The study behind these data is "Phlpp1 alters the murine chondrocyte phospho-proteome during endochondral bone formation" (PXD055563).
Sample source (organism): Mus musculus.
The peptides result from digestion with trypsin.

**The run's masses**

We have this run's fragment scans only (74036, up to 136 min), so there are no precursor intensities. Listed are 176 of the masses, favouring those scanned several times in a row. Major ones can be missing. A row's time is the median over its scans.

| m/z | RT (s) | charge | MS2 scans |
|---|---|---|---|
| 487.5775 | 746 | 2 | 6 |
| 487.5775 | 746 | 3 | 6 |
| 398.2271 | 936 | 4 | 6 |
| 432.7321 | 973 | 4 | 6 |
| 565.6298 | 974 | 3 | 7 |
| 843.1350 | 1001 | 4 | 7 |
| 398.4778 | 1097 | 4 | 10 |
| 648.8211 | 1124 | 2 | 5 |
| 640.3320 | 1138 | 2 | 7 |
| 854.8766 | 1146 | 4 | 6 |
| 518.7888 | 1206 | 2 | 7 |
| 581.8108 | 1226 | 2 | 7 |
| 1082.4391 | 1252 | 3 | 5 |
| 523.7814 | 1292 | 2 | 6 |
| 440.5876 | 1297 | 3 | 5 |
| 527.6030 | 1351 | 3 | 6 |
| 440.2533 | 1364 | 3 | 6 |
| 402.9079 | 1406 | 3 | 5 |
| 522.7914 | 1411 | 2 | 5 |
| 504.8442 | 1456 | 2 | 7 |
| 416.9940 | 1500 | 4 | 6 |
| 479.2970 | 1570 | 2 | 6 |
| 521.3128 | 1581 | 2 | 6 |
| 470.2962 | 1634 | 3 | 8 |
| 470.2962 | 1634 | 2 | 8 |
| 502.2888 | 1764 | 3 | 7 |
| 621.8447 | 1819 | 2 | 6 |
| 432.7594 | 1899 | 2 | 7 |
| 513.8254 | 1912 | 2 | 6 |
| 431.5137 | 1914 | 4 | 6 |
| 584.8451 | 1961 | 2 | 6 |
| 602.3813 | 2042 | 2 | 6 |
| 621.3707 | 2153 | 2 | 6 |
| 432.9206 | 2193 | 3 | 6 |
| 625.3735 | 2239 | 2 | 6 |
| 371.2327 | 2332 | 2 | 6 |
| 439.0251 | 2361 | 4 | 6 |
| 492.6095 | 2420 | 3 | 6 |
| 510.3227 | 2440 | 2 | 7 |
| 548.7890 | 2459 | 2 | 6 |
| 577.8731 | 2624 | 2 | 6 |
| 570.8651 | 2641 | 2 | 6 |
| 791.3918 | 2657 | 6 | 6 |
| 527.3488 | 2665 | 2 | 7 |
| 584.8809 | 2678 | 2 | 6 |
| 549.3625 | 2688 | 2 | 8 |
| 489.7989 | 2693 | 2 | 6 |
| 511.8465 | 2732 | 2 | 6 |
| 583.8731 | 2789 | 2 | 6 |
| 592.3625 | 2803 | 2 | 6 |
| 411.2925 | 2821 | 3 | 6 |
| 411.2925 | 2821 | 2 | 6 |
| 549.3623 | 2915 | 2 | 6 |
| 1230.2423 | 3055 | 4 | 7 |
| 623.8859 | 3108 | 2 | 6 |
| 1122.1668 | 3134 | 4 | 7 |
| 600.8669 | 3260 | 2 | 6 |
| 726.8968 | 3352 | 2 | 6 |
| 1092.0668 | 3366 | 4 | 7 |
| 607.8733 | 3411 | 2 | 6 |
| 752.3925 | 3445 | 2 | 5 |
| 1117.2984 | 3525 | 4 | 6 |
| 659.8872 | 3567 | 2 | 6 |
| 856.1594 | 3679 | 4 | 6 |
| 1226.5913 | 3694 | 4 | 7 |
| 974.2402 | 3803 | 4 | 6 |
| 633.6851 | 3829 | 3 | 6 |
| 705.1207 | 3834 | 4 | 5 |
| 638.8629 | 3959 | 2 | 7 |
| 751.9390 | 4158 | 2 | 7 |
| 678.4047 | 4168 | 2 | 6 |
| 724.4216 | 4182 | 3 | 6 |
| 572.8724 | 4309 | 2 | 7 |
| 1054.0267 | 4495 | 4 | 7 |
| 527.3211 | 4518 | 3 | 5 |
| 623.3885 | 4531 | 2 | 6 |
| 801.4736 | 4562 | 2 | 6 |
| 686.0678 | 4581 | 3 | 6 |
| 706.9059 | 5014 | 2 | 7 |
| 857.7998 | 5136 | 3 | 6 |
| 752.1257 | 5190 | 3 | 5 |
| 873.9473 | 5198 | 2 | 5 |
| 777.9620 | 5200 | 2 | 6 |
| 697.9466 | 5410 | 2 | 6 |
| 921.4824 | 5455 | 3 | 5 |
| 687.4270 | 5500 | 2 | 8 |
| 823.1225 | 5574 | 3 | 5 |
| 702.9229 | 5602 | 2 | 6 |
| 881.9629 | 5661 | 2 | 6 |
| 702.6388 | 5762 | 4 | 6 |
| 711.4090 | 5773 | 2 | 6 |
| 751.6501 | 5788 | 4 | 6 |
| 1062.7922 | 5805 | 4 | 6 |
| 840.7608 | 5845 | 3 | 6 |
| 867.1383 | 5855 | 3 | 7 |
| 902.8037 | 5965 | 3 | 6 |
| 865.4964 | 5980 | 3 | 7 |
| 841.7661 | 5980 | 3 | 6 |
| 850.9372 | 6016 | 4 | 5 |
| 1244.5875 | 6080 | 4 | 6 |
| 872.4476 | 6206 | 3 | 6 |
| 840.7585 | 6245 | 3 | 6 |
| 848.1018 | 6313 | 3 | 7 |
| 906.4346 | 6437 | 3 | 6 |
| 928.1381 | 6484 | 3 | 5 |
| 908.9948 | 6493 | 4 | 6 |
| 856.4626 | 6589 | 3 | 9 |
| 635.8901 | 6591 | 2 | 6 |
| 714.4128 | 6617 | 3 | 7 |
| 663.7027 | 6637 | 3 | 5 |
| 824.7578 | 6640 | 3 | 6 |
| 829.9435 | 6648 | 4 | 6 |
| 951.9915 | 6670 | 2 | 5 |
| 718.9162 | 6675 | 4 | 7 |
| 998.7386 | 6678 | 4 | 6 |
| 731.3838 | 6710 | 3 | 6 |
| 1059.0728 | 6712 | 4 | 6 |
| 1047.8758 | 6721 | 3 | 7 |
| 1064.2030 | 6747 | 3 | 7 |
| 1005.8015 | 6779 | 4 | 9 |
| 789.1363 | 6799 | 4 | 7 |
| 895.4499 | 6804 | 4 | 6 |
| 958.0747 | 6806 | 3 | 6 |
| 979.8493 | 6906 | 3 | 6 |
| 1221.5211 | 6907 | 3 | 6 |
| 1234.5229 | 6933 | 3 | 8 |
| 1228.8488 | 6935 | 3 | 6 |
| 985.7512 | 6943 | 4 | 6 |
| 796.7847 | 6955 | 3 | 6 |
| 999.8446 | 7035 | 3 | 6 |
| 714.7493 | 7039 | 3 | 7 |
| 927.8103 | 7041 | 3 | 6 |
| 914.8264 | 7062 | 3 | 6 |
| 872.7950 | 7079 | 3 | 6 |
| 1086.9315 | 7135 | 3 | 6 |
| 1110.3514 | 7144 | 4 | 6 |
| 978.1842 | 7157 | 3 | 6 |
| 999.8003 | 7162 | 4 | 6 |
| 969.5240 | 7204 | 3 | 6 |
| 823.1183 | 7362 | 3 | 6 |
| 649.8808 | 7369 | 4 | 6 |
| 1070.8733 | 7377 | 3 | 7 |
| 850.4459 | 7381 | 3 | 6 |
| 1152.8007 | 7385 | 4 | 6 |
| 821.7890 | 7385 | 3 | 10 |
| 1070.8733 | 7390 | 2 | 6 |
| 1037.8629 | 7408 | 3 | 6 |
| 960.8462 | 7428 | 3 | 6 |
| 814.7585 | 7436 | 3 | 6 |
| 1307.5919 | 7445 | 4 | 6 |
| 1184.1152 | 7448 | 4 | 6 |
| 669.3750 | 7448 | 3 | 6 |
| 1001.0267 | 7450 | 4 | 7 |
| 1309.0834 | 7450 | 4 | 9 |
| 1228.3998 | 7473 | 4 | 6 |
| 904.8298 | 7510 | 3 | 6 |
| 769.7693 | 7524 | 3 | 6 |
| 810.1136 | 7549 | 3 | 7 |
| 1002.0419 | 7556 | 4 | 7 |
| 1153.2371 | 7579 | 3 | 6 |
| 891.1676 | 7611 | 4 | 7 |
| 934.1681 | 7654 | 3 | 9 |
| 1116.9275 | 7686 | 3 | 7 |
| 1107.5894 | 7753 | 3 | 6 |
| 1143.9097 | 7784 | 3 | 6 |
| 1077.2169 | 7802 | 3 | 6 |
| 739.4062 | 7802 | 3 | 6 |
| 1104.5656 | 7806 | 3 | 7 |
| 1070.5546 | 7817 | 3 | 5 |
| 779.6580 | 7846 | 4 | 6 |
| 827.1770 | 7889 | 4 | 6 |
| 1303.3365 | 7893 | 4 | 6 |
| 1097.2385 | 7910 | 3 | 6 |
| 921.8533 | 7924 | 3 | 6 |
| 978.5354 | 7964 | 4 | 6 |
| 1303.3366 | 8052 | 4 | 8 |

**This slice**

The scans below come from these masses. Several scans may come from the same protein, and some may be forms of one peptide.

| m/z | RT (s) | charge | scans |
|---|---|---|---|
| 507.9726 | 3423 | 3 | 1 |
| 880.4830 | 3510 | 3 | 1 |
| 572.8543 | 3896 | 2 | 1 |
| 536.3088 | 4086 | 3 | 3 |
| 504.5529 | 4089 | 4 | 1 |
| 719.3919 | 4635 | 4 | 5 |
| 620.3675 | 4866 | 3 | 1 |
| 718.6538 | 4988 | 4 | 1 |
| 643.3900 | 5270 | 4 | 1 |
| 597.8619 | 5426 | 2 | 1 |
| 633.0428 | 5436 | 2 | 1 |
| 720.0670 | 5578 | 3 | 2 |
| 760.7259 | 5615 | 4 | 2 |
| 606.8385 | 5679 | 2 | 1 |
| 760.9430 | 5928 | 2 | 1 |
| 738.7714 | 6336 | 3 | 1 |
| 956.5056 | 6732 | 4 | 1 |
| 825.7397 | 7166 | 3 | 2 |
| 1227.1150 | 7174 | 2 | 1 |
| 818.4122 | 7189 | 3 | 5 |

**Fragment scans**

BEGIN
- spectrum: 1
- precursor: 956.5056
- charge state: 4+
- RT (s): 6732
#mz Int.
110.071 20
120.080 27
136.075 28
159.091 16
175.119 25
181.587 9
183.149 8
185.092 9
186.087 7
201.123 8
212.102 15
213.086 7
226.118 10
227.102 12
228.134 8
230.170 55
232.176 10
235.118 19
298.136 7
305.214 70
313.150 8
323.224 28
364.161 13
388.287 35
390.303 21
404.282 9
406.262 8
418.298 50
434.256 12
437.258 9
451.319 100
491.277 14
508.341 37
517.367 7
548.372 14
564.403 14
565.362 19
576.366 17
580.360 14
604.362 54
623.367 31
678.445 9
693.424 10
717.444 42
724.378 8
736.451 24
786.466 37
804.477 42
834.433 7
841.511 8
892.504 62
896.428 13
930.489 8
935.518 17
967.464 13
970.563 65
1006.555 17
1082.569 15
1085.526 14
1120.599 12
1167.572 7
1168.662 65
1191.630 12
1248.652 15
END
Matches:
1) (tmtpro)-EGLLSMANAGPNTNGSQFFITTVPTPHLDGK(tmtpro) | 0.99
From: Peptidyl-prolyl cis-trans isomerase D (Ppid, Q9CR16)
Fragment annotation:
| m/z | ion |
|---|---|
| 451.319 | y1 |
| 305.214 | intact tag |
| 970.563 | y6 |
| 1168.662 | y8 |
| 604.362 | b3 |
| 804.477 | b5 |
| 717.444 | b4 |
| 786.466 | b5-H2O |
| 508.341 | y2 |
| 623.367 | y3 |
| 120.080 | F immonium |
| 736.451 | y4 |
| 110.071 | H immonium |
| 235.118 | int. PH |
| 1006.555 | b7 |
| 576.366 | a3 |
| 935.518 | b6 |
| 212.102 | int. PN |
| 1248.652 | b10 |
| 491.277 | b2 |
| 1120.599 | b8 |
| 434.256 | b1 |
| 1191.630 | b9 |
| 226.118 | int. AGP |
| 437.258 | y5++ |
| 201.123 | int. LS |
| 406.262 | a1 |
| 313.150 | int. PNT |
| 186.087 | int. AN |

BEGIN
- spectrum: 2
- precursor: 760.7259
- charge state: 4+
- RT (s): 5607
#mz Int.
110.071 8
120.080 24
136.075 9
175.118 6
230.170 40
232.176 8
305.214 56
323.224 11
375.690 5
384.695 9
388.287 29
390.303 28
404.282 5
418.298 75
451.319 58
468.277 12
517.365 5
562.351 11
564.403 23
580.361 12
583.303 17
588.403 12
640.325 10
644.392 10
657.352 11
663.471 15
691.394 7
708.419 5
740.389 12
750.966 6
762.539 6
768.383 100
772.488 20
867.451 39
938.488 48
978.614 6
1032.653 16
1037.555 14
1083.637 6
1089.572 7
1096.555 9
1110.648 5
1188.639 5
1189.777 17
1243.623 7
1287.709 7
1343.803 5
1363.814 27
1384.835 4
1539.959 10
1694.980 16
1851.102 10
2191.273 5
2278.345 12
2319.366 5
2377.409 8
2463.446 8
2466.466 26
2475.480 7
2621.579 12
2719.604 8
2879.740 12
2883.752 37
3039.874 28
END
Matches:
1) (tmtpro)-LPELK(tmtpro)PVDK(tmtpro)ESEVVLK(tmtpro) | 0.99
From: ATP-binding cassette sub-family F member 3 (Abcf3, Q8K268)
Fragment annotation:
| m/z | ion |
|---|---|
| 418.298 | b1 |
| 451.319 | y1 |
| 305.214 | intact tag |
| 390.303 | a1 |
| 3039.874 | precursor |
| 564.403 | y2 |
| 772.488 | int. PELK(tmtpro) |
| 1189.777 | b5 |
| 663.471 | y3 |
| 2278.345 | b12 |
| 1851.102 | y11 |
| 644.392 | b3 |
| 1539.959 | y8 |
| 2377.409 | b13 |
| 762.539 | y4 |
| 978.614 | y6 |
| 750.966 | b8++ |

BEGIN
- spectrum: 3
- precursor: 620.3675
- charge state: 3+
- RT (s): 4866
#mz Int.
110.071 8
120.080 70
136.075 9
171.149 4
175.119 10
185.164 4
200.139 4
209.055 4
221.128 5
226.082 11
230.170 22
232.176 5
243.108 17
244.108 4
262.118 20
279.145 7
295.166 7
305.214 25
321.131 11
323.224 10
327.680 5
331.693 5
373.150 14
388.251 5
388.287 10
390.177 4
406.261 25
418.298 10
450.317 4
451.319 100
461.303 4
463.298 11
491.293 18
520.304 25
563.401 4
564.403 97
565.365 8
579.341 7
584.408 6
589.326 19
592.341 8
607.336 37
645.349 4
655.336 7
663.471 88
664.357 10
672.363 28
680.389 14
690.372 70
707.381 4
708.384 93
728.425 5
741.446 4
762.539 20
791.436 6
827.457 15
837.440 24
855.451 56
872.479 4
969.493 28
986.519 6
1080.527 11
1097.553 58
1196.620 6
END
Matches:
1) (tmtpro)-TNSTFNQVVLK(tmtpro) | 0.99
From: Large ribosomal subunit protein eL18 (Rpl18, P35980)
Fragment annotation:
| m/z | ion |
|---|---|
| 451.319 | y1 |
| 564.403 | y2 |
| 708.384 | b4 |
| 663.471 | y3 |
| 120.080 | F immonium |
| 690.372 | b4-H2O |
| 1097.553 | b7 |
| 855.451 | b5 |
| 607.336 | b3 |
| 969.493 | b6 |
| 305.214 | intact tag |
| 406.261 | b1 |
| 520.304 | b2 |
| 837.440 | b5-H2O |
| 262.118 | int. FN |
| 762.539 | y4 |
| 589.326 | b3-H2O |
| 243.108 | int. NQ |
| 827.457 | a5 |
| 680.389 | a4 |
| 1080.527 | b7-NH3 |
| 579.341 | a3 |
| 1196.620 | b8 |
| 390.177 | int. FNQ |

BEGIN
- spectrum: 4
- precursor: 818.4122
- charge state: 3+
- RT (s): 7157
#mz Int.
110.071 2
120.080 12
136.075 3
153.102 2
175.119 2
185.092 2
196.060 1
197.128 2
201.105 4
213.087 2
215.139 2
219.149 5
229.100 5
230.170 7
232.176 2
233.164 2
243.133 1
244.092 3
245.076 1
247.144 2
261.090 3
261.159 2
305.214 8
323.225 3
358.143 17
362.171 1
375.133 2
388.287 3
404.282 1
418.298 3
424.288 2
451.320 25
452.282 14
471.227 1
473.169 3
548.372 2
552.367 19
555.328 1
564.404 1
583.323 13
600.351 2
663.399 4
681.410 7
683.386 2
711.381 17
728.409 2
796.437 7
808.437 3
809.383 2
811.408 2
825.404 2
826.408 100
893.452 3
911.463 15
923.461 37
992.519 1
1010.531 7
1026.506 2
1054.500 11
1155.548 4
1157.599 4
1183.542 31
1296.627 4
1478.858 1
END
Matches:
1) (tmtpro)-FMQDPMEIFVDDETK(tmtpro) | 0.99
From: Spliceosome RNA helicase Ddx39b (Ddx39b, Q9Z1N5)
Fragment annotation:
| m/z | ion |
|---|---|
| 826.408 | b4 |
| 923.461 | b5 |
| 1183.542 | b7 |
| 451.320 | y1 |
| 552.367 | y2 |
| 358.143 | int. PME |
| 711.381 | b3 |
| 911.463 | y5 |
| 452.282 | b1 |
| 583.323 | b2 |
| 120.080 | F immonium |
| 1054.500 | b6 |
| 305.214 | intact tag |
| 1010.531 | y6 |
| 796.437 | y4 |
| 681.410 | y3 |
| 229.100 | int. PM |
| 219.149 | int. FV-CO |
| 1157.599 | y7 |
| 201.105 | int. PM-CO |
| 1155.548 | a7 |
| 663.399 | y3-H2O |
| 1296.627 | b8 |
| 893.452 | y5-H2O |
| 473.169 | int. DPME |
| 261.090 | int. ME |
| 244.092 | int. QD |
| 424.288 | a1 |
| 185.092 | int. DP-CO |
| 233.164 | int. IF-CO |
| 809.383 | b4-NH3 |
| 215.139 | int. EI-CO |
| 247.144 | int. FV |
| 261.159 | int. IF |
| 1026.506 | a6 |
| 213.087 | int. DP |
| 683.386 | a3 |
| 375.133 | int. MQD |
| 245.076 | int. DE |
| 243.133 | int. EI |
| 362.171 | int. FVD |
| 992.519 | y6-H2O |
| 471.227 | int. PMEI |
| 555.328 | a2 |

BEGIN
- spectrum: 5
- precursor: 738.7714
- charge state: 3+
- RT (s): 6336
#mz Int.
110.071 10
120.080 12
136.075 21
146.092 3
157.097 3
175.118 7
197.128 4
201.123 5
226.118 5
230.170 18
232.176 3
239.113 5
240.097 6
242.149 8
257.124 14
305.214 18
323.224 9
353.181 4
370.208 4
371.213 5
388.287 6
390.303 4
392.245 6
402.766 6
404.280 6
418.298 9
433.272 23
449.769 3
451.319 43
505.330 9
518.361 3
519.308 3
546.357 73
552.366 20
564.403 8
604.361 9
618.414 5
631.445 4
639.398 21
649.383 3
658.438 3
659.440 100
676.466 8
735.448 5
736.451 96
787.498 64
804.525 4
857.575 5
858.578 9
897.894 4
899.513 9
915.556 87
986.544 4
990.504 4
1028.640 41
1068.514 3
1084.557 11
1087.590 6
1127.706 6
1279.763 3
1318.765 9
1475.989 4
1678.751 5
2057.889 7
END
Matches:
1) (tmtpro)-QLLQQLVTSYPSTK(tmtpro) | 0.99
From: Integrator complex subunit 7 (Ints7, Q7TQK1)
Fragment annotation:
| m/z | ion |
|---|---|
| 659.440 | b3 |
| 736.451 | y4 |
| 915.556 | b5 |
| 546.357 | b2 |
| 787.498 | b4 |
| 451.319 | y1 |
| 1028.640 | b6 |
| 433.272 | b1 |
| 639.398 | y3 |
| 136.075 | Y immonium |
| 552.366 | y2 |
| 305.214 | intact tag |
| 257.124 | int. QQ |
| 899.513 | y5 |
| 242.149 | int. LQ |
| 1087.590 | y7 |
| 1127.706 | b7 |
| 201.123 | int. VT |
| 631.445 | a3 |
| 986.544 | y6 |
| 370.208 | int. LQQ |
| 518.361 | a2 |

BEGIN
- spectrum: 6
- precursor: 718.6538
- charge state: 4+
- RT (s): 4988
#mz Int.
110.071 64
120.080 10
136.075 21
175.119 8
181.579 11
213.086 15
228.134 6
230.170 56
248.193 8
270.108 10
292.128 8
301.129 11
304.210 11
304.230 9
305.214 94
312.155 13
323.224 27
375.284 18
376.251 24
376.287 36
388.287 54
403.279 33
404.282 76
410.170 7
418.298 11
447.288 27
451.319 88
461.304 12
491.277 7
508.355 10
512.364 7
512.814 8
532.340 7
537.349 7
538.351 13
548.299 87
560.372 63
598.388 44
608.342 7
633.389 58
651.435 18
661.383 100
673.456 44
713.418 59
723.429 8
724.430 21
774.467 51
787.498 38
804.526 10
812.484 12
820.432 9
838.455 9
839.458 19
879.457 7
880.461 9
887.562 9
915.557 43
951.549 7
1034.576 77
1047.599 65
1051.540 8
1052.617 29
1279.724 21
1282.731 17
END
Matches:
1) (tmtpro)-GEGILPDGGEYK(tmtpro)PPSDSLK(tmtpro) | 0.90
From: Epsilon-sarcoglycan (Sgce, O70258)
Fragment annotation:
| m/z | ion |
|---|---|
| 661.383 | b4 |
| 305.214 | intact tag |
| 451.319 | y1 |
| 548.299 | b3 |
| 1047.599 | y7 |
| 633.389 | a4 |
| 774.467 | b5 |
| 136.075 | Y immonium |
| 651.435 | y3 |
| 270.108 | int. PDG |
| 491.277 | b2 |

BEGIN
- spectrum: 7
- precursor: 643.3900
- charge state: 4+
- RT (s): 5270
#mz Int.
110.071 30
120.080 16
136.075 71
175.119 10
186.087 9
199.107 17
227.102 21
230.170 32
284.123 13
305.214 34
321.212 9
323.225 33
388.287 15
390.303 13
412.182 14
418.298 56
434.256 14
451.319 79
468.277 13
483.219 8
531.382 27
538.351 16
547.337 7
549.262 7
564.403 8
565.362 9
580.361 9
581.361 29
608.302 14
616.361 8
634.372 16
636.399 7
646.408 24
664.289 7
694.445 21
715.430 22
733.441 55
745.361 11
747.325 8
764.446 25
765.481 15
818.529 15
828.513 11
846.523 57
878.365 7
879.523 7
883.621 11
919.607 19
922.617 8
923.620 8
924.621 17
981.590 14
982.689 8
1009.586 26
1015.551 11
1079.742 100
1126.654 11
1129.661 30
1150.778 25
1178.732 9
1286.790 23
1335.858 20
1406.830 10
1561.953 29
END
Matches:
1) (tmtpro)-LIN(deam)SLYPEGQAPVK(tmtpro)K(tmtpro) | 0.99
From: Transgelin-2 (Tagln2, Q9WVA4)
Fragment annotation:
| m/z | ion |
|---|---|
| 1079.742 | y4 |
| 451.319 | y1 |
| 136.075 | Y immonium |
| 846.523 | b5 |
| 418.298 | b1 |
| 733.441 | b4 |
| 305.214 | intact tag |
| 1561.953 | y9 |
| 531.382 | b2 |
| 1009.586 | b6 |
| 1150.778 | y5 |
| 646.408 | b3 |
| 715.430 | b4-H2O |
| 227.102 | int. PE |
| 1335.858 | y7 |
| 199.107 | int. PE-CO |
| 818.529 | a5 |
| 412.182 | int. PEGQ |
| 981.590 | a6 |
| 390.303 | a1 |
| 284.123 | int. PEG |
| 883.621 | y2 |
| 828.513 | b5-H2O |
| 186.087 | int. GQ |
| 982.689 | y3 |
| 483.219 | int. PEGQA |

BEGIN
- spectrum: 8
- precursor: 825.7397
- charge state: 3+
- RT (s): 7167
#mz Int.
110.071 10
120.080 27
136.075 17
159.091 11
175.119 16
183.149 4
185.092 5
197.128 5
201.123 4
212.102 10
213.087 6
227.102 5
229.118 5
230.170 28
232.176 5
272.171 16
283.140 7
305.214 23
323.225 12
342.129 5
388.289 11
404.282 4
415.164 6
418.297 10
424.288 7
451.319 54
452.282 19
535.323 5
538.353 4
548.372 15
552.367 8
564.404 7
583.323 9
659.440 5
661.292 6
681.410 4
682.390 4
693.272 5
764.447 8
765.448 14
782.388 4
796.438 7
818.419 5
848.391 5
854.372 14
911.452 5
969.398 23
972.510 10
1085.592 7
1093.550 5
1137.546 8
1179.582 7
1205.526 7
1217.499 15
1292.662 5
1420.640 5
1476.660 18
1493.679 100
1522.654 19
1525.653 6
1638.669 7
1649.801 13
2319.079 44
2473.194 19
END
Against scan 4, the neutral mass is about 21.98 Da heavier. Recurring here: scan 4's b1, b2, y1, y2, y3 and y4. Moved by the same mass: scan 4's y7 to 1179.582.
Matches:
1) (tmtpro)-FMQDPMEIFVDDETK(tmtpro) with a sodium ion in place of a proton (+21.982 Da) (unlocalised) | 0.90
From: Spliceosome RNA helicase Ddx39b (Ddx39b, Q9Z1N5)
Fragment annotation:
| m/z | ion |
|---|---|
| 451.319 | y1 |
| 120.080 | F immonium |
| 305.214 | intact tag |
| 452.282 | b1 |
| 1649.801 | y11 |
| 583.323 | b2 |
| 552.367 | y2 |
| 1179.582 | y7 |
| 424.288 | a1 |
| 796.438 | y4 |
| 1292.662 | y8 |
| 681.410 | y3 |

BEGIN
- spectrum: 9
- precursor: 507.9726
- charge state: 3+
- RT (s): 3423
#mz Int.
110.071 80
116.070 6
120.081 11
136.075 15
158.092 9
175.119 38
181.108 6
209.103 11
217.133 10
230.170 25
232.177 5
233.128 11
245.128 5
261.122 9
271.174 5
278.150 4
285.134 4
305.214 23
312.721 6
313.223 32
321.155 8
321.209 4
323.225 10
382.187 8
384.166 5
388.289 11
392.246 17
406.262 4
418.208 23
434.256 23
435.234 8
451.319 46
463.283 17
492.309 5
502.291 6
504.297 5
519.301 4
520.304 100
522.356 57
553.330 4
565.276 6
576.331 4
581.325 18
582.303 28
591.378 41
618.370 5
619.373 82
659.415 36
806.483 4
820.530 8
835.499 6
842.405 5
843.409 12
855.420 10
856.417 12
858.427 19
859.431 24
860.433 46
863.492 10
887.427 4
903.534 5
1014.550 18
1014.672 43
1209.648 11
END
Matches:
1) (tmtpro)-SAGVPFHAK(tmtpro) | 0.99
From: Negative elongation factor A (Nelfa, Q8BG30)
Fragment annotation:
| m/z | ion |
|---|---|
| 520.304 | b3 |
| 619.373 | b4 |
| 110.071 | H immonium |
| 522.356 | y2 |
| 451.319 | y1 |
| 591.378 | a4 |
| 659.415 | y3 |
| 305.214 | intact tag |
| 463.283 | b2 |
| 392.246 | b1 |
| 120.081 | F immonium |
| 209.103 | int. HA |
| 217.133 | int. PF-CO |
| 863.492 | b6 |
| 382.187 | int. PFH |
| 835.499 | a6 |
| 181.108 | int. HA-CO |
| 502.291 | precursor-NH3+++ |
| 903.534 | y5 |
| 492.309 | a3 |
| 245.128 | int. PF |
| 806.483 | y4 |
| 285.134 | int. FH |

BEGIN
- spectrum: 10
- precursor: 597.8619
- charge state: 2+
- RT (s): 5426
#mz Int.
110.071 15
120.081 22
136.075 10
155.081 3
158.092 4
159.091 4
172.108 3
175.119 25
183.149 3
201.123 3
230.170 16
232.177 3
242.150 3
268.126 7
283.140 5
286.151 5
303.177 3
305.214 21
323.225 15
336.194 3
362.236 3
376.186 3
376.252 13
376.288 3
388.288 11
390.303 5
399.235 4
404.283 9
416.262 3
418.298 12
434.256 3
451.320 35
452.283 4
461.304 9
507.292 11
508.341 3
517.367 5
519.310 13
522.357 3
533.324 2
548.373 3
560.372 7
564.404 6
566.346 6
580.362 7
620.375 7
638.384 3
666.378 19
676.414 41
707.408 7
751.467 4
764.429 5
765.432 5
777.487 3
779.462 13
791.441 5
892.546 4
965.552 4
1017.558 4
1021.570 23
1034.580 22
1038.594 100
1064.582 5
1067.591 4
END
Matches:
1) (tmtpro)-VDFILQR | 0.99
From: Protein KHNYN (Khnyn, Q80U38)
Fragment annotation:
| m/z | ion |
|---|---|
| 676.414 | y5 |
| 175.119 | y1 |
| 120.081 | F immonium |
| 305.214 | intact tag |
| 666.378 | b3 |
| 519.310 | b2 |
| 779.462 | b4 |
| 404.283 | b1 |
| 286.151 | y2-NH3 |
| 791.441 | y6 |
| 892.546 | b5 |
| 158.092 | y1-NH3 |
| 751.467 | a4 |
| 399.235 | y3-NH3 |
| 638.384 | a3 |
| 416.262 | y3 |
| 376.288 | a1 |
| 376.186 | int. DFI |
| 303.177 | y2 |

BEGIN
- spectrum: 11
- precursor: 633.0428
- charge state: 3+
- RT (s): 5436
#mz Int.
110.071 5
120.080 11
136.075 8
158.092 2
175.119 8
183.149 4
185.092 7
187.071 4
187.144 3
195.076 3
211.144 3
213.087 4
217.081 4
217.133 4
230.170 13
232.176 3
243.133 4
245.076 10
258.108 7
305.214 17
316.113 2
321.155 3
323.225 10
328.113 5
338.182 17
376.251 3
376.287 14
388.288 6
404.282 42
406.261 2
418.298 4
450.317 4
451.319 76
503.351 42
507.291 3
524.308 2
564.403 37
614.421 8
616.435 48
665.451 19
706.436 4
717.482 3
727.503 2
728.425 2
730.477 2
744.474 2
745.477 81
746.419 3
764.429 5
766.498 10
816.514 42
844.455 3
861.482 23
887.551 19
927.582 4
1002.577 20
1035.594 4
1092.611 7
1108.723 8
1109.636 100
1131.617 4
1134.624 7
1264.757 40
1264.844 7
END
Matches:
1) (tmtpro)-VVLEAADETTLK(tmtpro) | 0.99
From: Putative peptidyl-tRNA hydrolase PTRHD1 (Ptrhd1, D3Z4S3)
Fragment annotation:
| m/z | ion |
|---|---|
| 745.477 | b4 |
| 451.319 | y1 |
| 616.435 | b3 |
| 816.514 | b5 |
| 404.282 | b1 |
| 503.351 | b2 |
| 564.403 | y2 |
| 1002.577 | b7 |
| 665.451 | y3 |
| 887.551 | b6 |
| 305.214 | intact tag |
| 376.287 | a1 |
| 245.076 | int. DE |
| 766.498 | y4 |
| 258.108 | int. AAD |
| 1134.624 | y8-H2O |
| 243.133 | int. LE |
| 1131.617 | b8 |
| 187.071 | int. AD |
| 217.081 | int. DE-CO |
| 717.482 | a4 |
| 316.113 | int. ADE |
Probable co-eluting peptide: (tmtpro)-VPLLAEYR/2 at m/z 632.88, with y1 175.119, y2 338.182, b3 614.421, b4 727.503, y6 764.429, y7 861.482, b6 927.582

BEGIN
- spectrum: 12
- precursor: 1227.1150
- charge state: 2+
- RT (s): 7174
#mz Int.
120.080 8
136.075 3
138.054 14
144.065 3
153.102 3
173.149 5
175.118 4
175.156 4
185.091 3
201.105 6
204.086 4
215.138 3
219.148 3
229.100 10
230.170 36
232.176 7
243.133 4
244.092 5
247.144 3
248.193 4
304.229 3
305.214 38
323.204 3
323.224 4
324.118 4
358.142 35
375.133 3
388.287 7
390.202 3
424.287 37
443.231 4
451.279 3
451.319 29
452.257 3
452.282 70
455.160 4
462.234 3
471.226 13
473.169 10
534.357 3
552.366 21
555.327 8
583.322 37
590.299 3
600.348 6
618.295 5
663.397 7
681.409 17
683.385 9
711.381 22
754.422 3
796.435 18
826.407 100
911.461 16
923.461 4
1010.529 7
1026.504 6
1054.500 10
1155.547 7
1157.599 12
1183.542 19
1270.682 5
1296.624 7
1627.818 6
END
Same neutral mass as scan 4, in a different charge state and at about the same time. Shared peaks include scan 4's b8, y1, y2, y3, y4, y5, y6 and y7.
Matches:
1) (tmtpro)-FMQDPMEIFVDDETK(tmtpro) | 0.99
From: Spliceosome RNA helicase Ddx39b (Ddx39b, Q9Z1N5)
Fragment annotation:
| m/z | ion |
|---|---|
| 826.407 | b4 |
| 452.282 | b1 |
| 305.214 | intact tag |
| 424.287 | a1 |
| 583.322 | b2 |
| 358.142 | int. PME |
| 451.319 | y1 |
| 711.381 | b3 |
| 552.366 | y2 |
| 1183.542 | b7 |
| 796.435 | y4 |
| 681.409 | y3 |
| 911.461 | y5 |
| 471.226 | int. PMEI |
| 1157.599 | y7 |
| 473.169 | int. DPME |
| 1054.500 | b6 |
| 229.100 | int. PM |
| 683.385 | a3 |
| 120.080 | F immonium |
| 555.327 | a2 |
| 1010.529 | y6 |
| 663.397 | y3-H2O |
| 1296.624 | b8 |
| 1155.547 | a7 |
| 1627.818 | y11 |
| 1026.504 | a6 |
| 201.105 | int. PM-CO |
| 244.092 | int. QD |
| 1270.682 | y8 |
| 618.295 | int. PMEIF |
| 243.133 | int. EI |
| 923.461 | b5 |
| 375.133 | int. MQD |
| 247.144 | int. FV |
| 534.357 | y2-H2O |
| 215.138 | int. EI-CO |
| 390.202 | int. EIF |
| 219.148 | int. FV-CO |

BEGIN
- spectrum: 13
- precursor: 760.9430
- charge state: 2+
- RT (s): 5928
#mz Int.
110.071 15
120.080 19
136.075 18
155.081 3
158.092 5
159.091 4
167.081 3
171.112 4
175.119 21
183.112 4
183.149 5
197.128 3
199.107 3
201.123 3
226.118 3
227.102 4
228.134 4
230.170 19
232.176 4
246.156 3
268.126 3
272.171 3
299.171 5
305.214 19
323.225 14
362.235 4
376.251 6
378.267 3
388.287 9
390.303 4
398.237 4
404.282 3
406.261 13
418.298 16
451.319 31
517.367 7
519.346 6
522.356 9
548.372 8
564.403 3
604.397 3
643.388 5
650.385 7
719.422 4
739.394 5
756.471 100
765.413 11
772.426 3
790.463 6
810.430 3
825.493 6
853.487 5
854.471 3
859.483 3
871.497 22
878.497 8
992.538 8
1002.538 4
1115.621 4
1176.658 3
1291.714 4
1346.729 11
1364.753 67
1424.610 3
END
Matches:
1) (tmtpro)-TLMN(deam)LGGLAVAR | 0.99
From: Transgelin-2 (Tagln2, Q9WVA4)
Fragment annotation:
| m/z | ion |
|---|---|
| 756.471 | y8 |
| 871.497 | y9 |
| 175.119 | y1 |
| 305.214 | intact tag |
| 406.261 | b1 |
| 765.413 | b4 |
| 992.538 | b7 |
| 878.497 | b5 |
| 650.385 | b3 |
| 519.346 | b2 |
| 158.092 | y1-NH3 |
| 643.388 | y7 |
| 299.171 | int. GGLA |
| 228.134 | int. LGG |
| 1002.538 | y10 |
| 1115.621 | y11 |
| 854.471 | y9-NH3 |
| 378.267 | a1 |
| 246.156 | y2 |
| 1176.658 | b9 |

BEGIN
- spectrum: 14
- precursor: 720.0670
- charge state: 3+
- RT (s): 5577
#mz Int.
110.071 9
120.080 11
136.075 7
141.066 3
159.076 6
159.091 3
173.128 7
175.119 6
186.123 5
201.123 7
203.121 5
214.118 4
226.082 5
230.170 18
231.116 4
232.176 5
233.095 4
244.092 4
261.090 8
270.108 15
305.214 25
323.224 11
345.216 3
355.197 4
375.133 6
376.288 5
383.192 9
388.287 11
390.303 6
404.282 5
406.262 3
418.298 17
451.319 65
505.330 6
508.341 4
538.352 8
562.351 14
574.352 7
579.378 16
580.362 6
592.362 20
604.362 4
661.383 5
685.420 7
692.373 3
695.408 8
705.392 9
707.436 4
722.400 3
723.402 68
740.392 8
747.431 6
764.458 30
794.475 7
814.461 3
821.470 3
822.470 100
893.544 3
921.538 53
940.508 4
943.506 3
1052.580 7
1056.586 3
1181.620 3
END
Matches:
1) (tmtpro)-ISSMVVMENVGQQK(tmtpro) | 0.99
From: ATP-dependent DNA helicase Q1 (Recql, Q9Z129)
Fragment annotation:
| m/z | ion |
|---|---|
| 822.470 | b5 |
| 723.402 | b4 |
| 451.319 | y1 |
| 921.538 | b6 |
| 764.458 | y4 |
| 305.214 | intact tag |
| 592.362 | b3 |
| 418.298 | b1 |
| 579.378 | y2 |
| 562.351 | y2-NH3 |
| 705.392 | b4-H2O |
| 695.408 | a4 |
| 261.090 | int. ME |
| 1052.580 | b7 |
| 574.352 | b3-H2O |
| 794.475 | a5 |
| 505.330 | b2 |
| 375.133 | int. MEN |
| 390.303 | a1 |
| 747.431 | y4-NH3 |
| 226.082 | int. EN-H2O |
| 203.121 | int. MV-CO |
| 186.123 | int. NV-CO |
| 707.436 | y3 |
| 231.116 | int. MV |
| 244.092 | int. EN |
| 214.118 | int. NV |
| 233.095 | int. ME-CO |
| 1181.620 | b8 |
| 893.544 | a6 |

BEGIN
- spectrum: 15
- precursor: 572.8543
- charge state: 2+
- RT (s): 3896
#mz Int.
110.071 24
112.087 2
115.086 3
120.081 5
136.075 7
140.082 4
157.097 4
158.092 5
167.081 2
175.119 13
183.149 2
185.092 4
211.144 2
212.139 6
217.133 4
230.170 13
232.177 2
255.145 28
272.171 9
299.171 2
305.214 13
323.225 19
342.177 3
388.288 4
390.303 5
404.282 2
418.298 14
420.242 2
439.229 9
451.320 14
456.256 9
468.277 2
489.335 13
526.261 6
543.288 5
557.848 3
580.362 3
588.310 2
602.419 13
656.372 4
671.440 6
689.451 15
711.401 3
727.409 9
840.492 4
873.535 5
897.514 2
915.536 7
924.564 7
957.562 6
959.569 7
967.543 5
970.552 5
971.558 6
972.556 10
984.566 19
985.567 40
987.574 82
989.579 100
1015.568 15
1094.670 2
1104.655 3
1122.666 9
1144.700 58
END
Matches:
1) (tmtpro)-LALSPSPR | 0.99
From: Integrator complex subunit 7 (Ints7, Q7TQK1)
Fragment annotation:
| m/z | ion |
|---|---|
| 1144.700 | precursor |
| 255.145 | y2-NH3 |
| 689.451 | b4 |
| 418.298 | b1 |
| 305.214 | intact tag |
| 175.119 | y1 |
| 602.419 | b3 |
| 489.335 | b2 |
| 727.409 | y7 |
| 439.229 | y4-NH3 |
| 272.171 | y2 |
| 456.256 | y4 |
| 671.440 | b4-H2O |
| 526.261 | y5-NH3 |
| 543.288 | y5 |
| 158.092 | y1-NH3 |
| 873.535 | b6 |
| 390.303 | a1 |
| 656.372 | y6 |
| 342.177 | y3-NH3 |
| 112.087 | R-NH3 immonium |

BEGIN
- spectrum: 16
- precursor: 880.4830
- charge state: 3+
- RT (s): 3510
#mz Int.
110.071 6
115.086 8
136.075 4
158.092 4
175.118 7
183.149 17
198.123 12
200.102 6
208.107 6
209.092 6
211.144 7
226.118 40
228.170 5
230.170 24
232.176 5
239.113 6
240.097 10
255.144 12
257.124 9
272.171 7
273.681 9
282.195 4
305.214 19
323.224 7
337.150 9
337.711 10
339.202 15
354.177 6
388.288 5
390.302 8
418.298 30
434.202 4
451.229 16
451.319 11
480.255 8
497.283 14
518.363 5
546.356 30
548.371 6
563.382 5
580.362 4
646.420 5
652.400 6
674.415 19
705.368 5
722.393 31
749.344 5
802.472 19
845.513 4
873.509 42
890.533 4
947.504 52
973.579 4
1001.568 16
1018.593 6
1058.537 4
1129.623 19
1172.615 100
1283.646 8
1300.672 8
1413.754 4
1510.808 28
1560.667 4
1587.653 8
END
Matches:
1) (tmtpro)-LQQQAQQPLQPQPQPQPQPR | 0.99
From: a variant or close relative of Integrator complex subunit 7 (Ints7, Q7TQK1)
Fragment annotation:
| m/z | ion |
|---|---|
| 1172.615 | y10 |
| 947.504 | y8 |
| 873.509 | b5 |
| 226.118 | int. QP |
| 722.393 | y6 |
| 546.356 | b2 |
| 418.298 | b1 |
| 1510.808 | y13 |
| 1129.623 | b7 |
| 674.415 | b3 |
| 305.214 | intact tag |
| 802.472 | b4 |
| 183.149 | int. PL-CO |
| 451.229 | int. QPQP |
| 1001.568 | b6 |
| 339.202 | int. QPL |
| 497.283 | y4 |
| 255.144 | y2-NH3 |
| 198.123 | int. QP-CO |
| 257.124 | int. QQ |
| 1283.646 | y11-NH3 |
| 390.302 | a1 |
| 480.255 | y4-NH3 |
| 1300.672 | y11 |
| 211.144 | int. PL |
| 175.118 | y1 |
| 272.171 | y2 |
| 200.102 | int. QA |
| 354.177 | int. QQP |
| 518.363 | a2 |
| 705.368 | y6-NH3 |
| 646.420 | a3 |
| 158.092 | y1-NH3 |
| 1413.754 | y12 |
| 973.579 | a6 |
| 845.513 | a5 |
| 1058.537 | y9-NH3 |

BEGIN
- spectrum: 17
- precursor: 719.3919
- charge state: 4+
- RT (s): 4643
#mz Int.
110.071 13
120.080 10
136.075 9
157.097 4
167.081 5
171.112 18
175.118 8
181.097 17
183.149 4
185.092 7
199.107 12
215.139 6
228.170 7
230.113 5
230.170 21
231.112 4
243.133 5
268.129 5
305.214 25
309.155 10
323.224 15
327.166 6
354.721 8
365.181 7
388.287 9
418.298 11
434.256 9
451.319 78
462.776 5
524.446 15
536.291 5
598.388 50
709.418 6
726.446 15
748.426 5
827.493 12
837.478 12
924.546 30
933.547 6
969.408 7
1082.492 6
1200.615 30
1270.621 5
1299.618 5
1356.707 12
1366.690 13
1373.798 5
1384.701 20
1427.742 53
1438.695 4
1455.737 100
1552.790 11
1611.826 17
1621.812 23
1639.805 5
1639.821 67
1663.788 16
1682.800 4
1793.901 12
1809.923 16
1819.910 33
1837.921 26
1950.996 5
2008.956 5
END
Matches:
1) (tmtpro)-EASRPPEEPSAPSPTLPTQFK(tmtpro) | 0.99
From: Negative elongation factor A (Nelfa, Q8BG30)
Fragment annotation:
| m/z | ion |
|---|---|
| 1455.737 | b11 |
| 451.319 | y1 |
| 1639.821 | b13 |
| 1427.742 | a11 |
| 598.388 | y2 |
| 1819.910 | b15-H2O |
| 924.546 | y5 |
| 1200.615 | b8 |
| 1837.921 | b15 |
| 305.214 | intact tag |
| 1621.812 | b13-H2O |
| 1384.701 | b10 |
| 171.112 | int. PT-CO |
| 181.097 | int. PT-H2O |
| 1611.826 | a13 |
| 1809.923 | a15 |
| 726.446 | y3 |
| 1366.690 | b10-H2O |
| 827.493 | y4 |
| 199.107 | int. PT |
| 1356.707 | a10 |
| 1552.790 | b12 |
| 120.080 | F immonium |
| 309.155 | int. PTQ-H2O |
| 434.256 | b1 |
| 185.092 | int. PS |
| 709.418 | y3-NH3 |
| 327.166 | int. PTQ |
| 215.139 | int. TL |
| 230.113 | int. TQ |
| 748.426 | b4 |
| 1950.996 | b16 |
| 462.776 | y5++ |
| 536.291 | b7++ |
| 167.081 | int. PS-H2O |
| 157.097 | int. PS-CO |

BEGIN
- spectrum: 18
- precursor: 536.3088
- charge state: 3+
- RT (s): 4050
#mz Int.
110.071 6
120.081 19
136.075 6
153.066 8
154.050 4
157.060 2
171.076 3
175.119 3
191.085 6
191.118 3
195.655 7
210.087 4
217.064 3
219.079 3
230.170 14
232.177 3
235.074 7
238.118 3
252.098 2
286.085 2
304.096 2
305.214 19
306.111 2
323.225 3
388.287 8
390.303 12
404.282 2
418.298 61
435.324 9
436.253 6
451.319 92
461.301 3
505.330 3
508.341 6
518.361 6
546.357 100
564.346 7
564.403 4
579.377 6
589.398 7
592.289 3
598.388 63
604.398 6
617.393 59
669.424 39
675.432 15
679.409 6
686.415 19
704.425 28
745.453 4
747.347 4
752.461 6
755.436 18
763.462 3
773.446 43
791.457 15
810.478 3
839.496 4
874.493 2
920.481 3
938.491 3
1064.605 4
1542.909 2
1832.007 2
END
Matches:
1) (tmtpro)-IQASSM(ox)AFK(tmtpro) | 0.99
From: Transgelin-2 (Tagln2, Q9WVA4)
Fragment annotation:
| m/z | ion |
|---|---|
| 546.357 | b2 |
| 451.319 | y1 |
| 598.388 | y2 |
| 418.298 | b1 |
| 617.393 | b3 |
| 773.446 | b5-H2O |
| 669.424 | y3 |
| 704.425 | b4 |
| 686.415 | b4-H2O |
| 120.081 | F immonium |
| 305.214 | intact tag |
| 791.457 | b5 |
| 390.303 | a1 |
| 589.398 | a3 |
| 235.074 | int. SM(ox) |
| 752.461 | y4-CH4SO |
| 518.361 | a2 |
| 191.085 | int. M(ox)A-CO |
| 839.496 | y5-CH4SO |
| 763.462 | a5 |
| 920.481 | b6-H2O |
| 938.491 | b6 |
| 219.079 | int. M(ox)A |
| 217.064 | int. SM(ox)-H2O |
| 306.111 | int. SM(ox)A |
| 874.493 | b6-CH4SO |

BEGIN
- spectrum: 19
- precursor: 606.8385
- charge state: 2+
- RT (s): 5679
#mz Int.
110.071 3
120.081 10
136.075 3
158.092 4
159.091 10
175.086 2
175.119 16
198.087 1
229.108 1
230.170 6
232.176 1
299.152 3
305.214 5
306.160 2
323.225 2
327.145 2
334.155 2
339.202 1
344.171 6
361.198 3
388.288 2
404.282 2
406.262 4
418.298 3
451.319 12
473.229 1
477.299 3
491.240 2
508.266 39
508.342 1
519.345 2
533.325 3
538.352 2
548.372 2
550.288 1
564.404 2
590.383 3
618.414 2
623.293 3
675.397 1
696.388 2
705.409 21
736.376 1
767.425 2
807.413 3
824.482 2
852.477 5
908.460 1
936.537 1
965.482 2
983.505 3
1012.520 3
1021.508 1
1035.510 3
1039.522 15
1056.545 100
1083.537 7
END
Matches:
1) (tmtpro)-TALDFWR | 0.99
From: Torsin-1B (Tor1b, Q9ER41)
Fragment annotation:
| m/z | ion |
|---|---|
| 508.266 | y3 |
| 705.409 | b4 |
| 175.119 | y1 |
| 159.091 | W immonium |
| 120.081 | F immonium |
| 344.171 | y2-NH3 |
| 852.477 | b5 |
| 305.214 | intact tag |
| 158.092 | y1-NH3 |
| 406.262 | b1 |
| 477.299 | b2 |
| 361.198 | y2 |
| 590.383 | b3 |
| 807.413 | y6 |
| 623.293 | y4 |
| 491.240 | y3-NH3 |
| 824.482 | a5 |
| 736.376 | y5 |

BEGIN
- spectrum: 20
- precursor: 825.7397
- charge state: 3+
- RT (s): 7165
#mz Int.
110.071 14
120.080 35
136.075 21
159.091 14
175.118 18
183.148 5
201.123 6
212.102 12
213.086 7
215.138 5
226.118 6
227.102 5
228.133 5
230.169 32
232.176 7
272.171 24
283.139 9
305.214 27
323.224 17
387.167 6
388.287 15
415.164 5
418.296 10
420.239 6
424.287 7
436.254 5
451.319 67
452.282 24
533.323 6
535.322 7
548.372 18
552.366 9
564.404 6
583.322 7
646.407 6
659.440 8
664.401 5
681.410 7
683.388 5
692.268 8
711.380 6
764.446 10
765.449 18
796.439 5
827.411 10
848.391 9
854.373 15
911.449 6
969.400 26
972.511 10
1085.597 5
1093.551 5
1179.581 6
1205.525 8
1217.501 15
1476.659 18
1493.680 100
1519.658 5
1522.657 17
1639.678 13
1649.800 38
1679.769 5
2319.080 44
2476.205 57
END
The same precursor as scan 8 and at about the same time. A modification may sit on another residue here, which would move the fragments between the two sites. Recurring here: that scan's b1, b2, y1, y2, y3, y4 and y11.
Matches:
1) (tmtpro)-FMQDPMEIFVDDETK(tmtpro) plus a sodium ion in place of a proton (+21.982 Da), site not determined | 0.90
From: Spliceosome RNA helicase Ddx39b (Ddx39b, Q9Z1N5)
Fragment annotation:
| m/z | ion |
|---|---|
| 451.319 | y1 |
| 1649.800 | y11 |
| 120.080 | F immonium |
| 305.214 | intact tag |
| 452.282 | b1 |
| 552.366 | y2 |
| 1205.525 | b7 |
| 424.287 | a1 |
| 681.410 | y3 |
| 583.322 | b2 |
| 711.380 | b3 |
| 1679.769 | b11 |
| 796.439 | y4 |
| 683.388 | a3 |

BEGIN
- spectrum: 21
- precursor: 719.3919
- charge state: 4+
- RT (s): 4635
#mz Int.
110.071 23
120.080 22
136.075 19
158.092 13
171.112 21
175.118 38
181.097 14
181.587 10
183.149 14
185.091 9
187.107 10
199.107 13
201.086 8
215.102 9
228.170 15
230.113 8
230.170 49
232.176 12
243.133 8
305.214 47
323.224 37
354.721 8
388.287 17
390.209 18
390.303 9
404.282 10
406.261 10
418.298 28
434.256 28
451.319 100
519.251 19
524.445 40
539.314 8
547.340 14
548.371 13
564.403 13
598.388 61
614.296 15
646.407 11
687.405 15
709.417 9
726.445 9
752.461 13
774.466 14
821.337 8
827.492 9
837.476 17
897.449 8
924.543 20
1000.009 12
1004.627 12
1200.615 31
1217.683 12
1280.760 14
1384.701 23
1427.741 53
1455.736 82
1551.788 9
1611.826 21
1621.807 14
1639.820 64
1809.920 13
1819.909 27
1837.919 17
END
The same precursor as scan 17 and at about the same time. Shared peaks include scan 17's b11, b13, b15, y1, y2, y3, y4 and y5.
Matches:
1) (tmtpro)-EASRPPEEPSAPSPTLPTQFK(tmtpro) | 0.99
From: Negative elongation factor A (Nelfa, Q8BG30)
Fragment annotation:
| m/z | ion |
|---|---|
| 451.319 | y1 |
| 1455.736 | b11 |
| 1639.820 | b13 |
| 598.388 | y2 |
| 1427.741 | a11 |
| 305.214 | intact tag |
| 1200.615 | b8 |
| 434.256 | b1 |
| 1819.909 | b15-H2O |
| 1384.701 | b10 |
| 120.080 | F immonium |
| 1611.826 | a13 |
| 924.543 | y5 |
| 1837.919 | b15 |
| 1621.807 | b13-H2O |
| 1809.920 | a15 |
| 406.261 | a1 |
| 709.417 | y3-NH3 |
| 827.492 | y4 |
| 726.445 | y3 |

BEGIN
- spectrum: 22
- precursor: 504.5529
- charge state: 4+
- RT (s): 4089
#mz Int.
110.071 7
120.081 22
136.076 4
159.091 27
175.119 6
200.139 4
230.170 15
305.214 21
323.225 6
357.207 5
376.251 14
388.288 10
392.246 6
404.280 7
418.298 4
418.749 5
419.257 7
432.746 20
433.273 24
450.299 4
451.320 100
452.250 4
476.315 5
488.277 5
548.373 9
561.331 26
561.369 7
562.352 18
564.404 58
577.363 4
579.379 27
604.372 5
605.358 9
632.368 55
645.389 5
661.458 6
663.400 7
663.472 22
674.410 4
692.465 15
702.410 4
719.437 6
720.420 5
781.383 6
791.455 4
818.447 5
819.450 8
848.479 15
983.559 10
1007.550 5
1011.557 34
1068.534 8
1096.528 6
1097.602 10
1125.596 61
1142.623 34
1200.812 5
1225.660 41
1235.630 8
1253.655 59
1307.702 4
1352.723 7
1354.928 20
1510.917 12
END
Compared with scan 3, this peptide measures about 156.10 Da heavier. Recurring here: that scan's y1, y2 and y3. Moved by the same mass: scan 3's b5 to 1011.557 (b6 here), b6 to 1125.596 (b7 here), b7 to 1253.655 (b8 here), b8 to 1352.723 (b9 here).
Matches:
1) (tmtpro)-RTNSTFNQVVLK(tmtpro) | 0.99
From: Large ribosomal subunit protein eL18 (Rpl18, P35980)
Fragment annotation:
| m/z | ion |
|---|---|
| 451.320 | y1 |
| 1125.596 | b7 |
| 1253.655 | b8 |
| 564.404 | y2 |
| 1225.660 | a8 |
| 1011.557 | b6 |
| 120.081 | F immonium |
| 663.472 | y3 |
| 305.214 | intact tag |
| 432.746 | b5++ |
| 983.559 | a6 |
| 1097.602 | a7 |
| 1352.723 | b9 |

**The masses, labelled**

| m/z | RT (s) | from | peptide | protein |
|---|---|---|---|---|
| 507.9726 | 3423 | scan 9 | (tmtpro)-SAGVPFHAK(tmtpro) | Nelfa |
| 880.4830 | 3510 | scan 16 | (tmtpro)-LQQQAQQPLQPQPQPQPQPR | a variant or close relative of Ints7 |
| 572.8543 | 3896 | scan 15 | (tmtpro)-LALSPSPR | Ints7 |
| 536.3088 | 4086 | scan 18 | (tmtpro)-IQASSM(ox)AFK(tmtpro) | Tagln2 |
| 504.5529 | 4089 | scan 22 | (tmtpro)-RTNSTFNQVVLK(tmtpro) | Rpl18 |
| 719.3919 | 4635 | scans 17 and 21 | (tmtpro)-EASRPPEEPSAPSPTLPTQFK(tmtpro) | Nelfa |
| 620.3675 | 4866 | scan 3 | (tmtpro)-TNSTFNQVVLK(tmtpro) | Rpl18 |
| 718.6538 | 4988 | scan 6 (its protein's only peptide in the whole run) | (tmtpro)-GEGILPDGGEYK(tmtpro)PPSDSLK(tmtpro) | Sgce (rests on one peptide) |
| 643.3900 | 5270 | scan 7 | (tmtpro)-LIN(deam)SLYPEGQAPVK(tmtpro)K(tmtpro) | Tagln2 |
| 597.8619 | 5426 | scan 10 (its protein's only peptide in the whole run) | (tmtpro)-VDFILQR | Khnyn (rests on one peptide) |
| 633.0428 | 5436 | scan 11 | (tmtpro)-VVLEAADETTLK(tmtpro) | Ptrhd1 |
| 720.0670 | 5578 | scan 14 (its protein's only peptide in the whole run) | (tmtpro)-ISSMVVMENVGQQK(tmtpro) | Recql (rests on one peptide) |
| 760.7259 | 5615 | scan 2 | (tmtpro)-LPELK(tmtpro)PVDK(tmtpro)ESEVVLK(tmtpro) | Abcf3 |
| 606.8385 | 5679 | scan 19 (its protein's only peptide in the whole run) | (tmtpro)-TALDFWR | Tor1b (rests on one peptide) |
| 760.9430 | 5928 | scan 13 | (tmtpro)-TLMN(deam)LGGLAVAR | Tagln2 |
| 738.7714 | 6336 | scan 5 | (tmtpro)-QLLQQLVTSYPSTK(tmtpro) | Ints7 |
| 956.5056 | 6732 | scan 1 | (tmtpro)-EGLLSMANAGPNTNGSQFFITTVPTPHLDGK(tmtpro) | Ppid |
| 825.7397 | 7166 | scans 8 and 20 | (tmtpro)-FMQDPMEIFVDDETK(tmtpro) + a sodium ion in place of a proton (+21.982 Da) (site open) | Ddx39b |
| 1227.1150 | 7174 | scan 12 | (tmtpro)-FMQDPMEIFVDDETK(tmtpro) | Ddx39b |
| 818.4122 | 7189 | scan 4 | (tmtpro)-FMQDPMEIFVDDETK(tmtpro) | Ddx39b |

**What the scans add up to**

- Scans 3 and 22: 2 peptides of Large ribosomal subunit protein eL18 (Rpl18, P35980). These scans cover residues 38-49 of its 188 residues.
- Scans 5, 15 and 16: 3 peptides of Integrator complex subunit 7 (Ints7, Q7TQK1) or of its close relatives.
- Scans 7, 13 and 18: 3 peptides of Transgelin-2 (Tagln2, Q9WVA4). These scans cover residues 65-88 and 128-139 of its 199 residues.
- Scans 9, 17 and 21: 2 peptides of Negative elongation factor A (Nelfa, Q8BG30). These scans cover residues 192-200 and 351-371 of its 530 residues.